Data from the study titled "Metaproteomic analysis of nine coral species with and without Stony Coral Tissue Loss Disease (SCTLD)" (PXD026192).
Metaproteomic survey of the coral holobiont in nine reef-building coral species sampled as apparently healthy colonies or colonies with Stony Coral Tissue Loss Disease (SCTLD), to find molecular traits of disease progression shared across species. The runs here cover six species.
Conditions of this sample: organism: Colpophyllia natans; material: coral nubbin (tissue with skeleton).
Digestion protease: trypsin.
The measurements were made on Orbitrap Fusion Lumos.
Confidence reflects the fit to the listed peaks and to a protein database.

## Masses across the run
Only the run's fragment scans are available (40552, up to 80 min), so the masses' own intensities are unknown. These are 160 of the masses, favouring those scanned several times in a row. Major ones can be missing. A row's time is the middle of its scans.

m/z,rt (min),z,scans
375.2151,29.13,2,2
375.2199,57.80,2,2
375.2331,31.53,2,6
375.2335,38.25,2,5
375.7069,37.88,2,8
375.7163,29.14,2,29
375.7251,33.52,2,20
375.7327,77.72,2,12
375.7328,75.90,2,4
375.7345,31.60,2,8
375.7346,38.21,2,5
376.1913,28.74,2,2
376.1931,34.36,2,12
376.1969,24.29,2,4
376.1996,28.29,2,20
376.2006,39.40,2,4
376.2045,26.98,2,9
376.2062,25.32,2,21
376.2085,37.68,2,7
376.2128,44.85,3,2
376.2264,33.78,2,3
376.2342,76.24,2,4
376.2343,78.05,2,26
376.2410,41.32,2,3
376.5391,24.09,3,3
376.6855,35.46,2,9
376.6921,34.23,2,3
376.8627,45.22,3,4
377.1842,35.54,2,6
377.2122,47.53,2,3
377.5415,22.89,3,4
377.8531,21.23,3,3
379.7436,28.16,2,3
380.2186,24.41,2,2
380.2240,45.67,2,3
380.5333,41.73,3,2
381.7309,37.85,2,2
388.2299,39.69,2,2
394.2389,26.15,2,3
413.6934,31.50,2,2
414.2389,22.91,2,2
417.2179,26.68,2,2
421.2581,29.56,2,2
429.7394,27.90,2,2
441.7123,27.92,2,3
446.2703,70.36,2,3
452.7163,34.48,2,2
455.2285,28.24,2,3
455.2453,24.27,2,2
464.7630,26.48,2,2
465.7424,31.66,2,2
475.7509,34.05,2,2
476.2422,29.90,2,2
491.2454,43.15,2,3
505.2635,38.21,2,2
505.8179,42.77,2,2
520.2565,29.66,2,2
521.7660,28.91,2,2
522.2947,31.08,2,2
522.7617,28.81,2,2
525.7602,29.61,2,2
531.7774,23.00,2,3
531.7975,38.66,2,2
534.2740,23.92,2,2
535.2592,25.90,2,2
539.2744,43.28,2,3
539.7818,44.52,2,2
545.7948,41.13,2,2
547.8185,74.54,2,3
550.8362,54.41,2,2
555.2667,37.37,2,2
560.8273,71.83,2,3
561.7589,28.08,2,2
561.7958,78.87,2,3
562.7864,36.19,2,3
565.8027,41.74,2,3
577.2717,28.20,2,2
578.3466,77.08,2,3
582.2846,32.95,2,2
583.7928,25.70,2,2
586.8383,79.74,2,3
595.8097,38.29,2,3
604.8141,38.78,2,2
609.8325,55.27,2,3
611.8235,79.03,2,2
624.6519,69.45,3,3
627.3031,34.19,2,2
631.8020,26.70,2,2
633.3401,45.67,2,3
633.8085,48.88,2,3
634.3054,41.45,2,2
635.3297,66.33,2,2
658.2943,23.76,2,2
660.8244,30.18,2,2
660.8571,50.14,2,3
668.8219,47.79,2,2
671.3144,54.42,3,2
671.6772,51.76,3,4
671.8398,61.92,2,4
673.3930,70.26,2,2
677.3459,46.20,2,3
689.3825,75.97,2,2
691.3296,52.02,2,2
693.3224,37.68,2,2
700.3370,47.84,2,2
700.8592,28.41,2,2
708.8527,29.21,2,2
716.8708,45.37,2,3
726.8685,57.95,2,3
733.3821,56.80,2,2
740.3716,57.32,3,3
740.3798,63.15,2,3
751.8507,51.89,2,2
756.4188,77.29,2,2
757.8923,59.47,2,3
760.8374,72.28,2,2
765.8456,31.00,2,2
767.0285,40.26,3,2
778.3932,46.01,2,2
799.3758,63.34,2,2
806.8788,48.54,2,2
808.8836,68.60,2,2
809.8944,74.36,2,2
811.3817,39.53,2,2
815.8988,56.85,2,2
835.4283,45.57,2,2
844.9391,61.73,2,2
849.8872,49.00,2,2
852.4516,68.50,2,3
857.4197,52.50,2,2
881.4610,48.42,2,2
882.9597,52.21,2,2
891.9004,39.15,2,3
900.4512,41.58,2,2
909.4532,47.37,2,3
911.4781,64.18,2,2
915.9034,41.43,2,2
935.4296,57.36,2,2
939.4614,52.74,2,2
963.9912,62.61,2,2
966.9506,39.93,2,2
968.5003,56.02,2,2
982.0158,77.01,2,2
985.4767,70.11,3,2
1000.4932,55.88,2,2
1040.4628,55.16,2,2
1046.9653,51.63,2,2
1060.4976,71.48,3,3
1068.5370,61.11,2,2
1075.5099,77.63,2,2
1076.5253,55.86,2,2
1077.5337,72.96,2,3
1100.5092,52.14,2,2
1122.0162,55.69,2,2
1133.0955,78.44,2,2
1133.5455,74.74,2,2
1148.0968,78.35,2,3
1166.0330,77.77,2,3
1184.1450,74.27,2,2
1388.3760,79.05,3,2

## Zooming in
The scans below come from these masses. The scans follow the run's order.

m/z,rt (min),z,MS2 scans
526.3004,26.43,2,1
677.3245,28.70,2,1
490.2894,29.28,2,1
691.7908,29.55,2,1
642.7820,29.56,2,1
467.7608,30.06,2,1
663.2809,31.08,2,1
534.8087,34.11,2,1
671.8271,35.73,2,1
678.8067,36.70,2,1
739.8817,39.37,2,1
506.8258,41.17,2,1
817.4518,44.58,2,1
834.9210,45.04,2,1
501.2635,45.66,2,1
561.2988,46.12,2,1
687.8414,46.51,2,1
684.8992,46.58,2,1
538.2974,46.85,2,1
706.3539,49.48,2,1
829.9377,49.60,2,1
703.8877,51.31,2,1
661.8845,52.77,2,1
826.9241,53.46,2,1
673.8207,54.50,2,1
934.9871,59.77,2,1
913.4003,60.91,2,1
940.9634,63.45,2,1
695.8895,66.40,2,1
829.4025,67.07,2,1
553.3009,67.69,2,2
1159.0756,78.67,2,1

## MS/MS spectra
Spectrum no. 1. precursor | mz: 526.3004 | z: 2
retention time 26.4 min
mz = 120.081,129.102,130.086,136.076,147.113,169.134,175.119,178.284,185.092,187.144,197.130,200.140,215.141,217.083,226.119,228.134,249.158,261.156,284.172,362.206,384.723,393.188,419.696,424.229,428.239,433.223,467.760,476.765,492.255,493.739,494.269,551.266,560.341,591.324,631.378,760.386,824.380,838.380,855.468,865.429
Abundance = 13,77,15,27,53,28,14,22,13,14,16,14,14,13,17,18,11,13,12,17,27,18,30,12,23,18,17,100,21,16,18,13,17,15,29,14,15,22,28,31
Explained peaks: nothing assigned
Ranking: none found

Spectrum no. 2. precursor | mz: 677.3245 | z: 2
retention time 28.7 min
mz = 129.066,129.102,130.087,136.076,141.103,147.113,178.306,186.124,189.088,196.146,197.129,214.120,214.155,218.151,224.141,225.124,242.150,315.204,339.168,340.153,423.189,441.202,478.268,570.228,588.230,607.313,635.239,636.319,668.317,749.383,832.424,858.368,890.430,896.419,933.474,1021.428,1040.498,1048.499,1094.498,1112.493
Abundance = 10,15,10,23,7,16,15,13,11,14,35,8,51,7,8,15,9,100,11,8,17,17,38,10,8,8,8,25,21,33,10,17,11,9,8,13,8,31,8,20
Explained peaks:
147.113: y1
218.151: y2
315.204: y3
478.268: y4
607.313: y5
749.383: y7
896.419: y8
1112.493: y10
242.150: b2
129.102: y1-H2O
130.087: y1-NH3
832.424: y8-CH4SO
933.474: y9-CH4SO
1048.499: y10-CH4SO
224.141: b2-H2O
225.124: b2-NH3
339.168: b3-H2O
340.153: b3-NH3
441.202: b4-NH3
588.230: b5-NH3
858.368: b8-H2O
1021.428: b9-H2O
214.155: a2
668.317: precursor-H2O²⁺
136.076: Y immonium
Ranking: {"QIDTM(ox)AAEYPAK": 0.99}

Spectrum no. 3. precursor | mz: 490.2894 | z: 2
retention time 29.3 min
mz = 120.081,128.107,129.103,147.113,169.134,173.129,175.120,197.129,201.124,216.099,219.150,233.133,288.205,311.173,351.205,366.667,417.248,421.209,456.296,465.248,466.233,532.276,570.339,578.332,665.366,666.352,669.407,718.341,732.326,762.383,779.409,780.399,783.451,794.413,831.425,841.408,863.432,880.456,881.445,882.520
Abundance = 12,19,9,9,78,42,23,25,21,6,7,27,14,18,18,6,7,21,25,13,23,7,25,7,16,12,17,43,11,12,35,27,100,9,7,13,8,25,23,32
Explained peaks:
175.120: y1
288.205: y2
456.296: y4
570.339: y5
669.407: y6
783.451: y7
882.520: y8
197.129: b2
311.173: b3
169.134: a2
Ranking: {"PVNVNPAIR": 0.99}

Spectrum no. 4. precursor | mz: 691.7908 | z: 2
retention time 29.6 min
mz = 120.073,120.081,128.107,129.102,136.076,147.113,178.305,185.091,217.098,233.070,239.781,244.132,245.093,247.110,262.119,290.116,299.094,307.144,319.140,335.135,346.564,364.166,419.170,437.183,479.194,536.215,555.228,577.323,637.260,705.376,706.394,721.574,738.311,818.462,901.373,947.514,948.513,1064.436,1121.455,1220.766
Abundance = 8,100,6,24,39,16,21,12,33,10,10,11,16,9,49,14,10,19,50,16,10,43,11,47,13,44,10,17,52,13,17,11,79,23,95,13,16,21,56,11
Explained peaks:
147.113: y1
307.144: y2
364.166: y3
479.194: y4
536.215: y5
637.260: y6
738.311: y7
901.373: y8
1064.436: y9
1121.455: y10
262.119: b2
319.140: b3
129.102: y1-H2O
290.116: y2-NH3
245.093: b2-NH3
335.135: internal-NGY
120.081: F immonium
136.076: Y immonium
Ranking: {"FNGYYTTGDGC(cam)K": 0.99}

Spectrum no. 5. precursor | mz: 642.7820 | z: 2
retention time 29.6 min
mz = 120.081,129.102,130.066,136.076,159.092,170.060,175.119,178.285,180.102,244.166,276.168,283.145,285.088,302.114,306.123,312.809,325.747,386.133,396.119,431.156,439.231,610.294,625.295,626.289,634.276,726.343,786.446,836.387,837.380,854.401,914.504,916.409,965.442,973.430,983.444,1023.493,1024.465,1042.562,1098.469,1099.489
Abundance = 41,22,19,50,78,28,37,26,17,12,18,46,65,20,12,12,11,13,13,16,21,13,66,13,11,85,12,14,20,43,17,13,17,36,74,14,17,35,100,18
Explained peaks:
175.119: y1
276.168: y2
439.231: y3
625.295: y5
726.343: y6
854.401: y7
983.444: y8
1098.469: y9
302.114: b2
431.156: b3
836.387: y7-H2O
837.380: y7-NH3
965.442: y8-H2O
136.076: Y immonium
159.092: W immonium
Ranking: {"WDEQTGEYTR": 0.99}

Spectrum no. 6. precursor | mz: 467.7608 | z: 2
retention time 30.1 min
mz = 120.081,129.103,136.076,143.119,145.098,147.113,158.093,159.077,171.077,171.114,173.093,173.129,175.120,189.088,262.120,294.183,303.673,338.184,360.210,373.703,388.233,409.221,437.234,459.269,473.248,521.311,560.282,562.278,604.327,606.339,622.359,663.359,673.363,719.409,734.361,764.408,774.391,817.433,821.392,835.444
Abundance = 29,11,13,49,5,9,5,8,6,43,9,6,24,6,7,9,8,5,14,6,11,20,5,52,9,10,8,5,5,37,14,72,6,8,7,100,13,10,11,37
Explained peaks:
175.120: y1
388.233: y3
459.269: y4
606.339: y5
303.673: y5²⁺
663.359: y6
764.408: y7
835.444: y8
171.114: b2
158.093: y1-NH3
373.703: y7-H2O²⁺
817.433: y8-H2O
409.221: y8-H2O²⁺
143.119: a2
145.098: internal-AT-CO
159.077: internal-TG
173.093: internal-AT
120.081: F immonium
Ranking: {"VATGFANVR": 0.99}

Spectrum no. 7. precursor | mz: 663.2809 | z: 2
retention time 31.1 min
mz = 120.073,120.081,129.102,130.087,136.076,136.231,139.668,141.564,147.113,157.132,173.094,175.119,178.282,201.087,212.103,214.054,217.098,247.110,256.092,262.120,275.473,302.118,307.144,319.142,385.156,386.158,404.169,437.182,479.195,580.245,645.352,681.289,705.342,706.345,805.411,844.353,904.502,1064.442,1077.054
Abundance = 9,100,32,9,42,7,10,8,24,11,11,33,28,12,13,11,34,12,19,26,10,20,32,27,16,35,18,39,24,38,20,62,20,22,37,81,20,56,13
Relative to scan 4, the neutral mass is about 57.02 Da lighter. Shared peaks include scan 4's b2, b3 and y1. Shifted by that mass: scan 4's y3 to 307.144, y5 to 479.195, y6 to 580.245, y7 to 681.289, y8 to 844.353.
Explained peaks:
147.113: y1
307.144: y3
479.195: y5
580.245: y6
681.289: y7
844.353: y8
1064.442: y10
262.120: b2
319.142: b3
129.102: y1-H2O
130.087: y1-NH3
302.118: b3-NH3
120.081: F immonium
136.076: Y immonium
Ranking: {"FNGYYTTGDGCK": 0.99}

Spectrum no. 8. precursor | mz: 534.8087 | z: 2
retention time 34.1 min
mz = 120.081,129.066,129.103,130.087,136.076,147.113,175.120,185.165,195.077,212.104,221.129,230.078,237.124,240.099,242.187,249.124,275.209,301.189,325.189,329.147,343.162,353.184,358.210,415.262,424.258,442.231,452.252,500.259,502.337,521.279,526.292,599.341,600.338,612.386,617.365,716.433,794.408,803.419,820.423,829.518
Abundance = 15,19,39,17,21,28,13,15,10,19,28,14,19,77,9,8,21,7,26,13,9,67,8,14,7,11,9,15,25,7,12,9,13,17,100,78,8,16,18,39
Explained peaks:
147.113: y1
275.209: y2
502.337: y4
617.365: y5
716.433: y6
829.518: y7
415.262: y7²⁺
240.099: b2
353.184: b3
452.252: b4
794.408: b7
129.103: y1-H2O
130.087: y1-NH3
600.338: y5-NH3
212.104: a2
325.189: a3
424.258: a4
526.292: precursor-NH3²⁺
230.078: internal-DN
242.187: internal-LK
329.147: internal-VDN
343.162: internal-DNL
442.231: internal-LVDN
Ranking: {"(pyro)-QQLVDNLKK": 0.99}

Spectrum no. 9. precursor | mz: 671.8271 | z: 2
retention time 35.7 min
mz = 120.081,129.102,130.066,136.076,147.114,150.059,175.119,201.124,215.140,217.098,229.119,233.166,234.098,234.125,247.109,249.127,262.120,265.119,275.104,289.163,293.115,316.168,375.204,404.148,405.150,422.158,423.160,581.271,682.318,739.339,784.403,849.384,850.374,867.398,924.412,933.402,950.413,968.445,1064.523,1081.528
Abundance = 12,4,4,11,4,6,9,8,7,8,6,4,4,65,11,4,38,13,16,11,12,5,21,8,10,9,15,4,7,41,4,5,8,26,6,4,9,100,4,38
Explained peaks:
175.119: y1
289.163: y2
581.271: y4
682.318: y5
739.339: y6
867.398: y7
968.445: y8
1081.528: y9
262.120: b2
375.204: b3
849.384: y7-H2O
850.374: y7-NH3
234.125: a2
215.140: internal-IT
247.109: internal-TY-H2O
265.119: internal-TY
275.104: internal-YE-H2O
293.115: internal-YE
120.081: F immonium
136.076: Y immonium
Ranking: {"NFITQGTYENR": 0.99}

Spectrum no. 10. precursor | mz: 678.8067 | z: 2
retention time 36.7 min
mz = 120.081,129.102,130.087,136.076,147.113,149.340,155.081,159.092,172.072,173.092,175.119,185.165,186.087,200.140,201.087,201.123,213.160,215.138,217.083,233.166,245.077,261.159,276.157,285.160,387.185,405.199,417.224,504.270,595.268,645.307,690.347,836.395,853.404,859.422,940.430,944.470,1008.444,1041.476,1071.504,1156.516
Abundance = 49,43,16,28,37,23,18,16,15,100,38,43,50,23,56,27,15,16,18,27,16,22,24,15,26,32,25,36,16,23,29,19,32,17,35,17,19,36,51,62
Explained peaks:
147.113: y1
276.157: y2
405.199: y3
504.270: y4
690.347: y5
853.404: y6
940.430: y7
1041.476: y8
1156.516: y9
201.087: b2
129.102: y1-H2O
130.087: y1-NH3
387.185: y3-H2O
836.395: y6-NH3
173.092: a2
217.083: internal-DT
245.077: internal-ED
136.076: Y immonium
159.092: W immonium
Ranking: {"AEDTSYWVEEK": 0.99}

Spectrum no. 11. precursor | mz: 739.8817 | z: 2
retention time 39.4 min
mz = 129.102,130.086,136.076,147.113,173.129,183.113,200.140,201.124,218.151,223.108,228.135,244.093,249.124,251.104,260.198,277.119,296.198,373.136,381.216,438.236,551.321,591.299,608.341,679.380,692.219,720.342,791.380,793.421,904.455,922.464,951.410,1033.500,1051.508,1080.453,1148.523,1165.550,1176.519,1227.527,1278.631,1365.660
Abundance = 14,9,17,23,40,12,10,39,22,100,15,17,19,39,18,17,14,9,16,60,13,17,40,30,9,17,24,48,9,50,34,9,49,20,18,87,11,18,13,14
Explained peaks:
147.113: y1
218.151: y2
381.216: y3
438.236: y4
551.321: y5
608.341: y6
679.380: y7
793.421: y8
922.464: y9
1051.508: y10
1165.550: y11
1278.631: y12
1365.660: y13
201.124: b2
129.102: y1-H2O
130.086: y1-NH3
200.140: y2-H2O
904.455: y9-H2O
1033.500: y10-H2O
1148.523: y11-NH3
183.113: b2-H2O
296.198: b3-H2O
173.129: a2
228.135: internal-IN
244.093: internal-NE
373.136: internal-NEE
136.076: Y immonium
Ranking: {"LSINEENAGIGYAK": 0.99}

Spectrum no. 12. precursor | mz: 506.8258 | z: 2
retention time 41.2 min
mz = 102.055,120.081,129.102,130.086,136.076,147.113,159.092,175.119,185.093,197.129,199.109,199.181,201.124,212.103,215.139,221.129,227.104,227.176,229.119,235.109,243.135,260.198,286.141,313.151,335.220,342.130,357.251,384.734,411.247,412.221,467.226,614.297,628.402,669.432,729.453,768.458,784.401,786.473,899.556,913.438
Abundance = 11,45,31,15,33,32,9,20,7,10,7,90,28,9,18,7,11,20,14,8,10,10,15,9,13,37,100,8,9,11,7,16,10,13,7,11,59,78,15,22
Explained peaks:
147.113: y1
260.198: y2
357.251: y3
628.402: y6
729.453: y7
786.473: y8
899.556: y9
227.176: b2
129.102: y1-H2O
130.086: y1-NH3
768.458: y8-H2O
384.734: y8-H2O²⁺
199.181: a2
197.129: internal-VP
201.124: internal-TV
Ranking: {"LLGTATVPLK": 0.99}

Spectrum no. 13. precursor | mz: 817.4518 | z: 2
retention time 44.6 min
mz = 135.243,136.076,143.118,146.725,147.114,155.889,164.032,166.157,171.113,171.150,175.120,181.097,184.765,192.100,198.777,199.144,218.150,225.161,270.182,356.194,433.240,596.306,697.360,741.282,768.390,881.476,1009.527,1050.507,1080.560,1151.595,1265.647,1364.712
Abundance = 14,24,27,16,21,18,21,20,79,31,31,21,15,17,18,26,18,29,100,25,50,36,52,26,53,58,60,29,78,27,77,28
Explained peaks:
147.114: y1
218.150: y2
433.240: y4
596.306: y5
697.360: y6
768.390: y7
881.476: y8
1009.527: y9
1080.560: y10
1151.595: y11
1265.647: y12
1364.712: y13
171.113: b2
270.182: b3
143.118: a2
171.150: internal-VV-CO
199.144: internal-VV
356.194: internal-VNAA
136.076: Y immonium
Ranking: {"AVVVNAAQLATYSQAK": 0.99}

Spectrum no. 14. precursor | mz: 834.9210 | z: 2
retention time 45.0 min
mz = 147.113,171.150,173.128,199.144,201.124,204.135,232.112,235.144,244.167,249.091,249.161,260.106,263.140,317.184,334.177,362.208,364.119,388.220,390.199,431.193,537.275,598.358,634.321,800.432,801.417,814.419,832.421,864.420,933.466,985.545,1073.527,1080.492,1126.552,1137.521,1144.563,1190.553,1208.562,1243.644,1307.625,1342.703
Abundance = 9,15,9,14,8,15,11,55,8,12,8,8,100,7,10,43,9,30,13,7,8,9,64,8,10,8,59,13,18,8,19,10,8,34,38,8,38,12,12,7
Explained peaks:
147.113: y1
204.135: y2
390.199: y4
537.275: y5
634.321: y6
832.421: y8
933.466: y9
1080.492: y10
1137.521: y11
1208.562: y12
1307.625: y13
263.140: b2
362.208: b3
814.419: y8-H2O
1073.527: y11-CH4SO
1144.563: y12-CH4SO
1190.553: y12-H2O
1342.703: y14-CH4SO
235.144: a2
171.150: internal-VV-CO
199.144: internal-VV
249.091: internal-M(ox)T
431.193: internal-PFGE
Ranking: {"YVVVAGM(ox)TPTPFGEGK": 0.99}

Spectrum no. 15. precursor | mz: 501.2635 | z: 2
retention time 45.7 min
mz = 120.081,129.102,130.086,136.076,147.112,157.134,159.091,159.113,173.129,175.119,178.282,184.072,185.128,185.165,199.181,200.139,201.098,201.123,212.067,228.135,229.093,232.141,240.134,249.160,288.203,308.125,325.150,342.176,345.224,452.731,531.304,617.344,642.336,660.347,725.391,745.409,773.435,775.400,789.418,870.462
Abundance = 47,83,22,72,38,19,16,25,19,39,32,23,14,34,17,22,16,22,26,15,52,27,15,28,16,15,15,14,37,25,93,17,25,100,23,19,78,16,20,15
Explained peaks:
175.119: y1
232.141: y2
345.224: y3
531.304: y4
660.347: y5
773.435: y6
229.093: b2
342.176: b3
642.336: y5-H2O
212.067: b2-NH3
325.150: b3-NH3
201.098: a2
200.139: internal-NL-CO
228.135: internal-NL
159.091: W immonium
Ranking: {"NNLEWLGR": 0.99}

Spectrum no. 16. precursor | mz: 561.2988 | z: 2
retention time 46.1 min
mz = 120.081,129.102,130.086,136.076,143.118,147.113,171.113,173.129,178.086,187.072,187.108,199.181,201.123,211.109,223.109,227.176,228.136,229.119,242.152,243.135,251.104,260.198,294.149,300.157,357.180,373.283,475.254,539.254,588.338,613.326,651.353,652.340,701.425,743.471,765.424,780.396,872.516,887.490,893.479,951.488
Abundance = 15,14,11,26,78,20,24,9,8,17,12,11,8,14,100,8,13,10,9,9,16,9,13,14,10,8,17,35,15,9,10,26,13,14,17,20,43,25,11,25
Explained peaks:
147.113: y1
294.149: y2
539.254: y5
652.340: y6
765.424: y7
951.488: y9
171.113: b2
228.136: b3
357.180: b4
129.102: y1-H2O
130.086: y1-NH3
475.254: y5-CH4SO
588.338: y6-CH4SO
701.425: y7-CH4SO
887.490: y9-CH4SO
143.118: a2
300.157: internal-IGE
Ranking: {"GIGELISSAM(ox)K": 0.99}

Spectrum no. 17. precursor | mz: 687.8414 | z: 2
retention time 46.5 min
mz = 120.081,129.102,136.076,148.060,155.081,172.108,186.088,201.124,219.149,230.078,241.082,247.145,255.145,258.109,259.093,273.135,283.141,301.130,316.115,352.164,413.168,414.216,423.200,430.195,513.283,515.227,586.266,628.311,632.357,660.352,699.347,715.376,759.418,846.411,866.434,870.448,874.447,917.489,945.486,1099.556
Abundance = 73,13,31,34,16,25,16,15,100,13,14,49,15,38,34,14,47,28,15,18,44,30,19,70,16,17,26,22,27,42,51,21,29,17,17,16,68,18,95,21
Explained peaks:
148.060: y1
430.195: y4
247.145: b2
660.352: b5
759.418: b6
874.447: b7
945.486: b8
1099.556: b10
258.109: y2-H2O
259.093: y2-NH3
316.115: y3-NH3
413.168: y4-NH3
219.149: a2
632.357: a5
917.489: a8
155.081: internal-PG
186.088: internal-GQ
273.135: internal-YH-CO
283.141: internal-PGQ
301.130: internal-YH
352.164: internal-HVD
414.216: internal-IYH
423.200: internal-HVDA
513.283: internal-VIYH
515.227: internal-YHVD
120.081: F immonium
136.076: Y immonium
Ranking: {"FVIYHVDAPGQE": 0.99}

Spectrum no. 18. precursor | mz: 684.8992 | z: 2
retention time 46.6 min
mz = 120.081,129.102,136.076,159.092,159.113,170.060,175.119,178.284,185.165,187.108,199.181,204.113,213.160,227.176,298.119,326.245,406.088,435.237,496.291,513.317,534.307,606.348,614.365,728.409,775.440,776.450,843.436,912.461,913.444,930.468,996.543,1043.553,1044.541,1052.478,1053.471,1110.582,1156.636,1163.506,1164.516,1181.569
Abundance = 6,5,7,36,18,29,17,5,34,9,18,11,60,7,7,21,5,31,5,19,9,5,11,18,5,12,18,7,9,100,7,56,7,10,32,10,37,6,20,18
Explained peaks:
175.119: y1
513.317: y4
614.365: y5
728.409: y6
843.436: y7
930.468: y8
1043.553: y9
1156.636: y10
213.160: b2
326.245: b3
496.291: y4-NH3
912.461: y8-H2O
913.444: y8-NH3
185.165: a2
199.181: internal-II-CO
227.176: internal-II
Ranking: {"LVIISN(deam)NTPQLR": 0.95}

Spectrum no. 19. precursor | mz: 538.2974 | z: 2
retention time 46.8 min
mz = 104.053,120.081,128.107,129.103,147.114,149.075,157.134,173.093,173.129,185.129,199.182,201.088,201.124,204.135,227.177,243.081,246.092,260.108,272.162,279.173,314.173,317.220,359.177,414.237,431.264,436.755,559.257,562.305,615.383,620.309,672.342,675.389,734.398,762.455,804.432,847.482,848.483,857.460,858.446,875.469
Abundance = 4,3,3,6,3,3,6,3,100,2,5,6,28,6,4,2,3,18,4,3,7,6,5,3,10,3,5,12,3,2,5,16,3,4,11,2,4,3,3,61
Explained peaks:
147.114: y1
204.135: y2
317.220: y3
431.264: y4
562.305: y5
675.389: y6
804.432: y7
875.469: y8
201.124: b2
272.162: b3
129.103: y1-H2O
414.237: y4-NH3
857.460: y8-H2O
858.446: y8-NH3
173.129: a2
173.093: internal-AE-CO
201.088: internal-AE
246.092: internal-MN
314.173: internal-AEL
359.177: internal-LMN
104.053: M immonium
Ranking: {"TVAELMNIGK": 0.99}

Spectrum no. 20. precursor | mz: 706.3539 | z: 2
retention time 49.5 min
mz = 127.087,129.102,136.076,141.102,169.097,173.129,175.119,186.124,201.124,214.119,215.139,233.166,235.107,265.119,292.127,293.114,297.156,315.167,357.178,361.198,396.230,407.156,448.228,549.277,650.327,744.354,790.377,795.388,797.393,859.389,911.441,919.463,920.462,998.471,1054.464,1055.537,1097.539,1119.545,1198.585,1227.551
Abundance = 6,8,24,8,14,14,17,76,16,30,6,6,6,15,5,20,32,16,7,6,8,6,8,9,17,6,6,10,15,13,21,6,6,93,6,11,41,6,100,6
Explained peaks:
175.119: y1
361.198: y2
448.228: y3
549.277: y4
650.327: y5
797.393: y6
911.441: y7
998.471: y8
1097.539: y9
1198.585: y10
214.119: b2
315.167: b3
297.156: b3-H2O
186.124: a2
173.129: internal-VT-CO
201.124: internal-VT
Ranking: {"NVTVSNFTTSWR": 0.99}

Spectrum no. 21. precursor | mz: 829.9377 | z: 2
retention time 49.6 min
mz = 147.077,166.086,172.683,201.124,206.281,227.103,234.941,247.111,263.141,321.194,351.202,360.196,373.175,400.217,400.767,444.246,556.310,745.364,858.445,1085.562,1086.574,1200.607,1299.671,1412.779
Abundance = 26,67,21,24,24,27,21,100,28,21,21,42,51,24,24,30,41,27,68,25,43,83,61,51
Explained peaks:
745.364: y6
858.445: y7
1085.562: y9
1200.607: y10
1299.671: y11
247.111: b2
360.196: b3
Ranking: {"VM(ox)LVN(deam)NILQNAQER": 0.60, "VM(ox)LVNN(deam)ILQNAQER": 0.30}
The peaks do not settle the modification site.

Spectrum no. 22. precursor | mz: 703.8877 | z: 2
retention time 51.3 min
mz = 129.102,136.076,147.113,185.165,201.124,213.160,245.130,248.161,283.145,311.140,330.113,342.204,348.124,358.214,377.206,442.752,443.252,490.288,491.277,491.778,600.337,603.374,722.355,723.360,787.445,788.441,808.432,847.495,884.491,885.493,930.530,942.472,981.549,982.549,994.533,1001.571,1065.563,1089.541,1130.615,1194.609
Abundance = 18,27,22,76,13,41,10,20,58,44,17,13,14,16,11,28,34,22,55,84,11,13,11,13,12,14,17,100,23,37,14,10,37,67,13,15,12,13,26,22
Explained peaks:
147.113: y1
248.161: y2
377.206: y3
490.288: y4
603.374: y5
847.495: y7
994.533: y8
1065.563: y9
1194.609: y10
213.160: b2
342.204: b3
129.102: y1-H2O
930.530: y8-CH4SO
1001.571: y9-CH4SO
1130.615: y10-CH4SO
185.165: a2
330.113: internal-EAM(ox)-H2O
348.124: internal-EAM(ox)
358.214: internal-PFL
600.337: internal-PFLLE
Ranking: {"LVEAM(ox)PFLLETK": 0.99}

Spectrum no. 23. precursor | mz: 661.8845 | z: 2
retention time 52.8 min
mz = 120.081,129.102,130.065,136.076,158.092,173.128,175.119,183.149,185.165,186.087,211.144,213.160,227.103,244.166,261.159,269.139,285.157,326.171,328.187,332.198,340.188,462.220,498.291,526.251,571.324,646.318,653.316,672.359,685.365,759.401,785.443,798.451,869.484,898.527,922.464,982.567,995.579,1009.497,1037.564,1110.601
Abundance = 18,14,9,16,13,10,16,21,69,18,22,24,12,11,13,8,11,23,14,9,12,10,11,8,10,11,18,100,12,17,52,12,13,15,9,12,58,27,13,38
Explained peaks:
462.220: y4
672.359: y6
785.443: y7
898.527: y8
995.579: y9
498.291: y9²⁺
1110.601: y10
213.160: b2
328.187: b3
129.102: y1-H2O
185.165: a2
183.149: internal-PI-CO
211.144: internal-PI
326.171: internal-DPI
340.188: internal-PIE
526.251: internal-PIEGE
Ranking: {"LVDPILPIEGEK": 0.99}

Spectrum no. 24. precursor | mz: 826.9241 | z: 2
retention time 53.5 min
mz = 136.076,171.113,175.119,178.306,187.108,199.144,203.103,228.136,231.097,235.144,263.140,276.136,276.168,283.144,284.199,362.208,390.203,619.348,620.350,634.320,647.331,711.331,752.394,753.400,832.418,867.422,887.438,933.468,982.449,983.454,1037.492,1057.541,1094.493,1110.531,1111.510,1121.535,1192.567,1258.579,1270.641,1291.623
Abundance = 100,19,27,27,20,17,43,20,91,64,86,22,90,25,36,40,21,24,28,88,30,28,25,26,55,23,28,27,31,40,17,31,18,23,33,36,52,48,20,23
Relative to scan 14, this peptide measures about 15.99 Da lighter. Recurring here: scan 14's b2, b3, y4, y6, y8 and y9. Moved by the same mass: that scan's y11 to 1121.535, y12 to 1192.567, y13 to 1291.623.
Explained peaks:
390.203: y4
634.320: y6
832.418: y8
933.468: y9
1121.535: y11
1192.567: y12
1291.623: y13
263.140: b2
362.208: b3
187.108: y2-NH3
235.144: a2
171.113: internal-VA
199.144: internal-VV
228.136: internal-VAG
136.076: Y immonium
Ranking: {"YVVVAGMTPTPFGEGK": 0.99}

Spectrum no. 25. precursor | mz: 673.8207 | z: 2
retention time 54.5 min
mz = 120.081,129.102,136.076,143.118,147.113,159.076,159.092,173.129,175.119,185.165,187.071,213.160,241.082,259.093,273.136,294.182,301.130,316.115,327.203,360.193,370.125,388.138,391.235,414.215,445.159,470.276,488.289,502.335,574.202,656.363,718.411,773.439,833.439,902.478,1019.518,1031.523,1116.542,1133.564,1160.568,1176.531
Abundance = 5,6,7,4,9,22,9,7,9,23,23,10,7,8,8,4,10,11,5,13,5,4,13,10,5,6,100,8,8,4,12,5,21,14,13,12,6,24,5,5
Explained peaks:
147.113: y1
294.182: y2
391.235: y3
488.289: y4
773.439: y6
902.478: y7
1031.523: y8
1160.568: y9
187.071: b2
316.115: b3
445.159: b4
574.202: b5
129.102: y1-H2O
470.276: y4-H2O
159.076: a2
241.082: internal-EE-H2O
259.093: internal-EE
370.125: internal-EEE-H2O
388.138: internal-EEE
120.081: F immonium
159.092: W immonium
Ranking: {"DAEEEVWPPFK": 0.99}

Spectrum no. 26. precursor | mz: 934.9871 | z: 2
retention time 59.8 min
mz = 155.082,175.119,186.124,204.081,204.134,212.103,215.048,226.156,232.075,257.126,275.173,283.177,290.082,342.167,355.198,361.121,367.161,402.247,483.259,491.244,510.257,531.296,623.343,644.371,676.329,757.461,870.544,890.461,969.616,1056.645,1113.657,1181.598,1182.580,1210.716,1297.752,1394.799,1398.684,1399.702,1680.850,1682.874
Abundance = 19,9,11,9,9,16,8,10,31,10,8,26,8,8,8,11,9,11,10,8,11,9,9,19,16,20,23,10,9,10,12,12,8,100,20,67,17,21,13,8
Explained peaks:
175.119: y1
402.247: y3
531.296: y4
644.371: y5
757.461: y6
870.544: y7
969.616: y8
1056.645: y9
1113.657: y10
1210.716: y11
1297.752: y12
1394.799: y13
232.075: b2
361.121: b3
890.461: y16-H2O²⁺
204.081: a2
155.082: internal-PG
212.103: internal-NP
290.082: internal-C(cam)E
Ranking: {"AC(cam)ENPSPGSVILLENLR": 0.99}

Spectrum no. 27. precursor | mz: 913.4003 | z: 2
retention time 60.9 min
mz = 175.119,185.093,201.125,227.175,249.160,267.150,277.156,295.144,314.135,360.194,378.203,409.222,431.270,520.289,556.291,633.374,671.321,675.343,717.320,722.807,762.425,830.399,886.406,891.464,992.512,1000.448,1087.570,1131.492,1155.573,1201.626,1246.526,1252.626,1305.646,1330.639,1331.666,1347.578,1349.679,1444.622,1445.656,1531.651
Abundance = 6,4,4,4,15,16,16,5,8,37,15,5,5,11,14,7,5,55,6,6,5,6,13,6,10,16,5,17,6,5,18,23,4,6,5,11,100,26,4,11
Explained peaks:
175.119: y1
409.222: y3
556.291: y4
671.321: y5
886.406: y7
1000.448: y8
1131.492: y9
1246.526: y10
1347.578: y11
1531.651: y13
295.144: b2
267.150: a2
Ranking: {"FFAP(ox)TDMNSQDFFSR": 0.98}

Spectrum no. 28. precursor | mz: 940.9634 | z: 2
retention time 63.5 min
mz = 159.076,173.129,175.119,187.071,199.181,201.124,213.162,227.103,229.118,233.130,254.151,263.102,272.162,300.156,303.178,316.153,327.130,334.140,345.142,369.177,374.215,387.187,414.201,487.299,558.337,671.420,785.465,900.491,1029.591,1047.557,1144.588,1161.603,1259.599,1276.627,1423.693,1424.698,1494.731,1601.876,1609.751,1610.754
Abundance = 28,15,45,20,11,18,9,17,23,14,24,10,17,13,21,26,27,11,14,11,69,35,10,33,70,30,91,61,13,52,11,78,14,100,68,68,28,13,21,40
Explained peaks:
175.119: y1
303.178: y2
374.215: y3
487.299: y4
558.337: y5
671.420: y6
785.465: y7
900.491: y8
1047.557: y9
1161.603: y10
1276.627: y11
1423.693: y12
1494.731: y13
1609.751: y14
159.076: b2
272.162: b3
387.187: b4
1259.599: y11-NH3
254.151: b3-H2O
369.177: b4-H2O
173.129: internal-SI-CO
187.071: internal-DA
201.124: internal-SI
229.118: internal-ID
263.102: internal-FD
300.156: internal-IDA
316.153: internal-SID
334.140: internal-DAF
414.201: internal-DNIA
1424.698: y12+i
1610.754: y14+i
Ranking: {"ASIDAFDNFDNIALAQR": 0.99}

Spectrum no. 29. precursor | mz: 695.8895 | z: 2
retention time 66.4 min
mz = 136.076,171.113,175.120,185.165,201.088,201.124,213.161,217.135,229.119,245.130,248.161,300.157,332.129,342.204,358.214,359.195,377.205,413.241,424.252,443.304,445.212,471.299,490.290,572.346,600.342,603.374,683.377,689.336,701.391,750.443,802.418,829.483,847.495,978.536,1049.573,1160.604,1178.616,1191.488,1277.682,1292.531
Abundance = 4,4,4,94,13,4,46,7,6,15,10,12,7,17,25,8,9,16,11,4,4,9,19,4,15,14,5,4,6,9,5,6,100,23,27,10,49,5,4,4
Compared with scan 22, this peptide measures about 16.00 Da lighter. Recurring here: scan 22's b2, b3, y2, y3, y4, y5 and y7. Shifted by that mass: that scan's y8 to 978.536, y9 to 1049.573, y10 to 1178.616.
Explained peaks:
248.161: y2
377.205: y3
490.290: y4
603.374: y5
750.443: y6
847.495: y7
424.252: y7²⁺
978.536: y8
1049.573: y9
1178.616: y10
1277.682: y11
213.161: b2
342.204: b3
413.241: b4
359.195: y3-H2O
829.483: y7-H2O
1160.604: y10-H2O
185.165: a2
201.088: internal-EA
201.124: internal-VE-CO
217.135: internal-PF-CO
229.119: internal-VE
245.130: internal-PF
300.157: internal-VEA
332.129: internal-EAM
358.214: internal-PFL
471.299: internal-PFLL
600.342: internal-PFLLE
701.391: internal-PFLLET
Ranking: {"LVEAMPFLLETK": 0.99}

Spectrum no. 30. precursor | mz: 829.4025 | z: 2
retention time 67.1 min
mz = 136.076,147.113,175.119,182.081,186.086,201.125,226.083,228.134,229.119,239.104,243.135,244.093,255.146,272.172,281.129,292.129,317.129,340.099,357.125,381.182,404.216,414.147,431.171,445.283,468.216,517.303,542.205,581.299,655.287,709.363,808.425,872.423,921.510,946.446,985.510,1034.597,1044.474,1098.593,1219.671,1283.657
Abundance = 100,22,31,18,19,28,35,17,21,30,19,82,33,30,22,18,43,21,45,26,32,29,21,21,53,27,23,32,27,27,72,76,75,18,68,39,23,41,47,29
Explained peaks:
147.113: y1
381.182: y3
468.216: y4
581.299: y5
709.363: y6
872.423: y7
985.510: y8
1098.593: y9
1283.657: y11
244.093: b2
404.216: y4-CH4SO
517.303: y5-CH4SO
808.425: y7-CH4SO
921.510: y8-CH4SO
1034.597: y9-CH4SO
1219.671: y11-CH4SO
226.083: b2-H2O
357.125: b3-H2O
414.147: b4-H2O
542.205: b5-H2O
655.287: b6-H2O
186.086: internal-GQ
201.125: internal-LS
292.129: internal-YQ
317.129: internal-MGQ
431.171: internal-NMGQ
136.076: Y immonium
Ranking: {"ENMGQIIYQLSSM(ox)K": 0.99}

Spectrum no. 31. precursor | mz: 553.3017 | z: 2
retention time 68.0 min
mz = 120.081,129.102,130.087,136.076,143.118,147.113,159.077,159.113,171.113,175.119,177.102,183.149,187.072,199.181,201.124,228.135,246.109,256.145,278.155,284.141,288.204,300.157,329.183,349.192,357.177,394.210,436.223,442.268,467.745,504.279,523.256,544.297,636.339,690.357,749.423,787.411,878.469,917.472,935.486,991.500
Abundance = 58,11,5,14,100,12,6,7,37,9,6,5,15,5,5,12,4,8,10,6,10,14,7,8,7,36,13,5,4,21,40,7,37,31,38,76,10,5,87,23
Compared with scan 16, the neutral mass is about 15.99 Da lighter. Shared peaks include that scan's b2, b3, b4 and y1. Moved by the same mass: scan 16's y2 to 278.155, y5 to 523.256, y6 to 636.339, y7 to 749.423, y9 to 935.486.
Explained peaks:
147.113: y1
278.155: y2
349.192: y3
436.223: y4
523.256: y5
636.339: y6
749.423: y7
878.469: y8
935.486: y9
171.113: b2
228.135: b3
357.177: b4
129.102: y1-H2O
130.087: y1-NH3
917.472: y9-H2O
143.118: a2
329.183: a4
544.297: precursor-H2O²⁺
159.077: internal-SA
187.072: internal-GE
201.124: internal-IS
246.109: internal-SSA
300.157: internal-IGE
Ranking: {"GIGELISSAMK": 0.99}

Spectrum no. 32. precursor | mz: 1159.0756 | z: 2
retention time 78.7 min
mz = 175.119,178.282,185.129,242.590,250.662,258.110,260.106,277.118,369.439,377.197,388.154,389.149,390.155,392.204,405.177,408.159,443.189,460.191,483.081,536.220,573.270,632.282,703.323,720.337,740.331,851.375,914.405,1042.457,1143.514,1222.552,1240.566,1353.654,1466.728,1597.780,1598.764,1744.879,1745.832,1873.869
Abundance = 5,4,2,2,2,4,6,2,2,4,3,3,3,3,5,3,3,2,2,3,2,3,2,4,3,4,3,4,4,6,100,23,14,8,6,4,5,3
Explained peaks: nothing assigned
Ranking: unassigned

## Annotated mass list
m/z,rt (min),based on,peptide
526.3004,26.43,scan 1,unassigned
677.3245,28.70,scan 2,QIDTM(ox)AAEYPAK
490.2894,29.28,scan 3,PVNVNPAIR
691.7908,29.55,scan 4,FNGYYTTGDGC(cam)K
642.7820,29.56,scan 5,WDEQTGEYTR
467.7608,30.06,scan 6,VATGFANVR
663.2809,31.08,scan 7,FNGYYTTGDGCK
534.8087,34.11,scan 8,(pyro)-QQLVDNLKK
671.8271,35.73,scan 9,NFITQGTYENR
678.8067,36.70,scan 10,AEDTSYWVEEK
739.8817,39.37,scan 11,LSINEENAGIGYAK
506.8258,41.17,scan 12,LLGTATVPLK
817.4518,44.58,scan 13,AVVVNAAQLATYSQAK
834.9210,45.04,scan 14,YVVVAGM(ox)TPTPFGEGK
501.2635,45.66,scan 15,NNLEWLGR
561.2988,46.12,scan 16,GIGELISSAM(ox)K
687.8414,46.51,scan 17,FVIYHVDAPGQE
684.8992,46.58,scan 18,LVIISN(deam)NTPQLR
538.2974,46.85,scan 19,TVAELMNIGK
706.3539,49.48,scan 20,NVTVSNFTTSWR
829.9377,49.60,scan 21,VM(ox)LVN(deam)NILQNAQER (site uncertain)
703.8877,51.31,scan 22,LVEAM(ox)PFLLETK
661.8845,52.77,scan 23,LVDPILPIEGEK
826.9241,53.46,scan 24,YVVVAGMTPTPFGEGK
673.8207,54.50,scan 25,DAEEEVWPPFK
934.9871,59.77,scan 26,AC(cam)ENPSPGSVILLENLR
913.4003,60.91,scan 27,FFAP(ox)TDMNSQDFFSR
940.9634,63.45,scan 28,ASIDAFDNFDNIALAQR
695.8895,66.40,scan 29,LVEAMPFLLETK
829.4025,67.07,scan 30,ENMGQIIYQLSSM(ox)K
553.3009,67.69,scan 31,GIGELISSAMK
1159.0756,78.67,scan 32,unassigned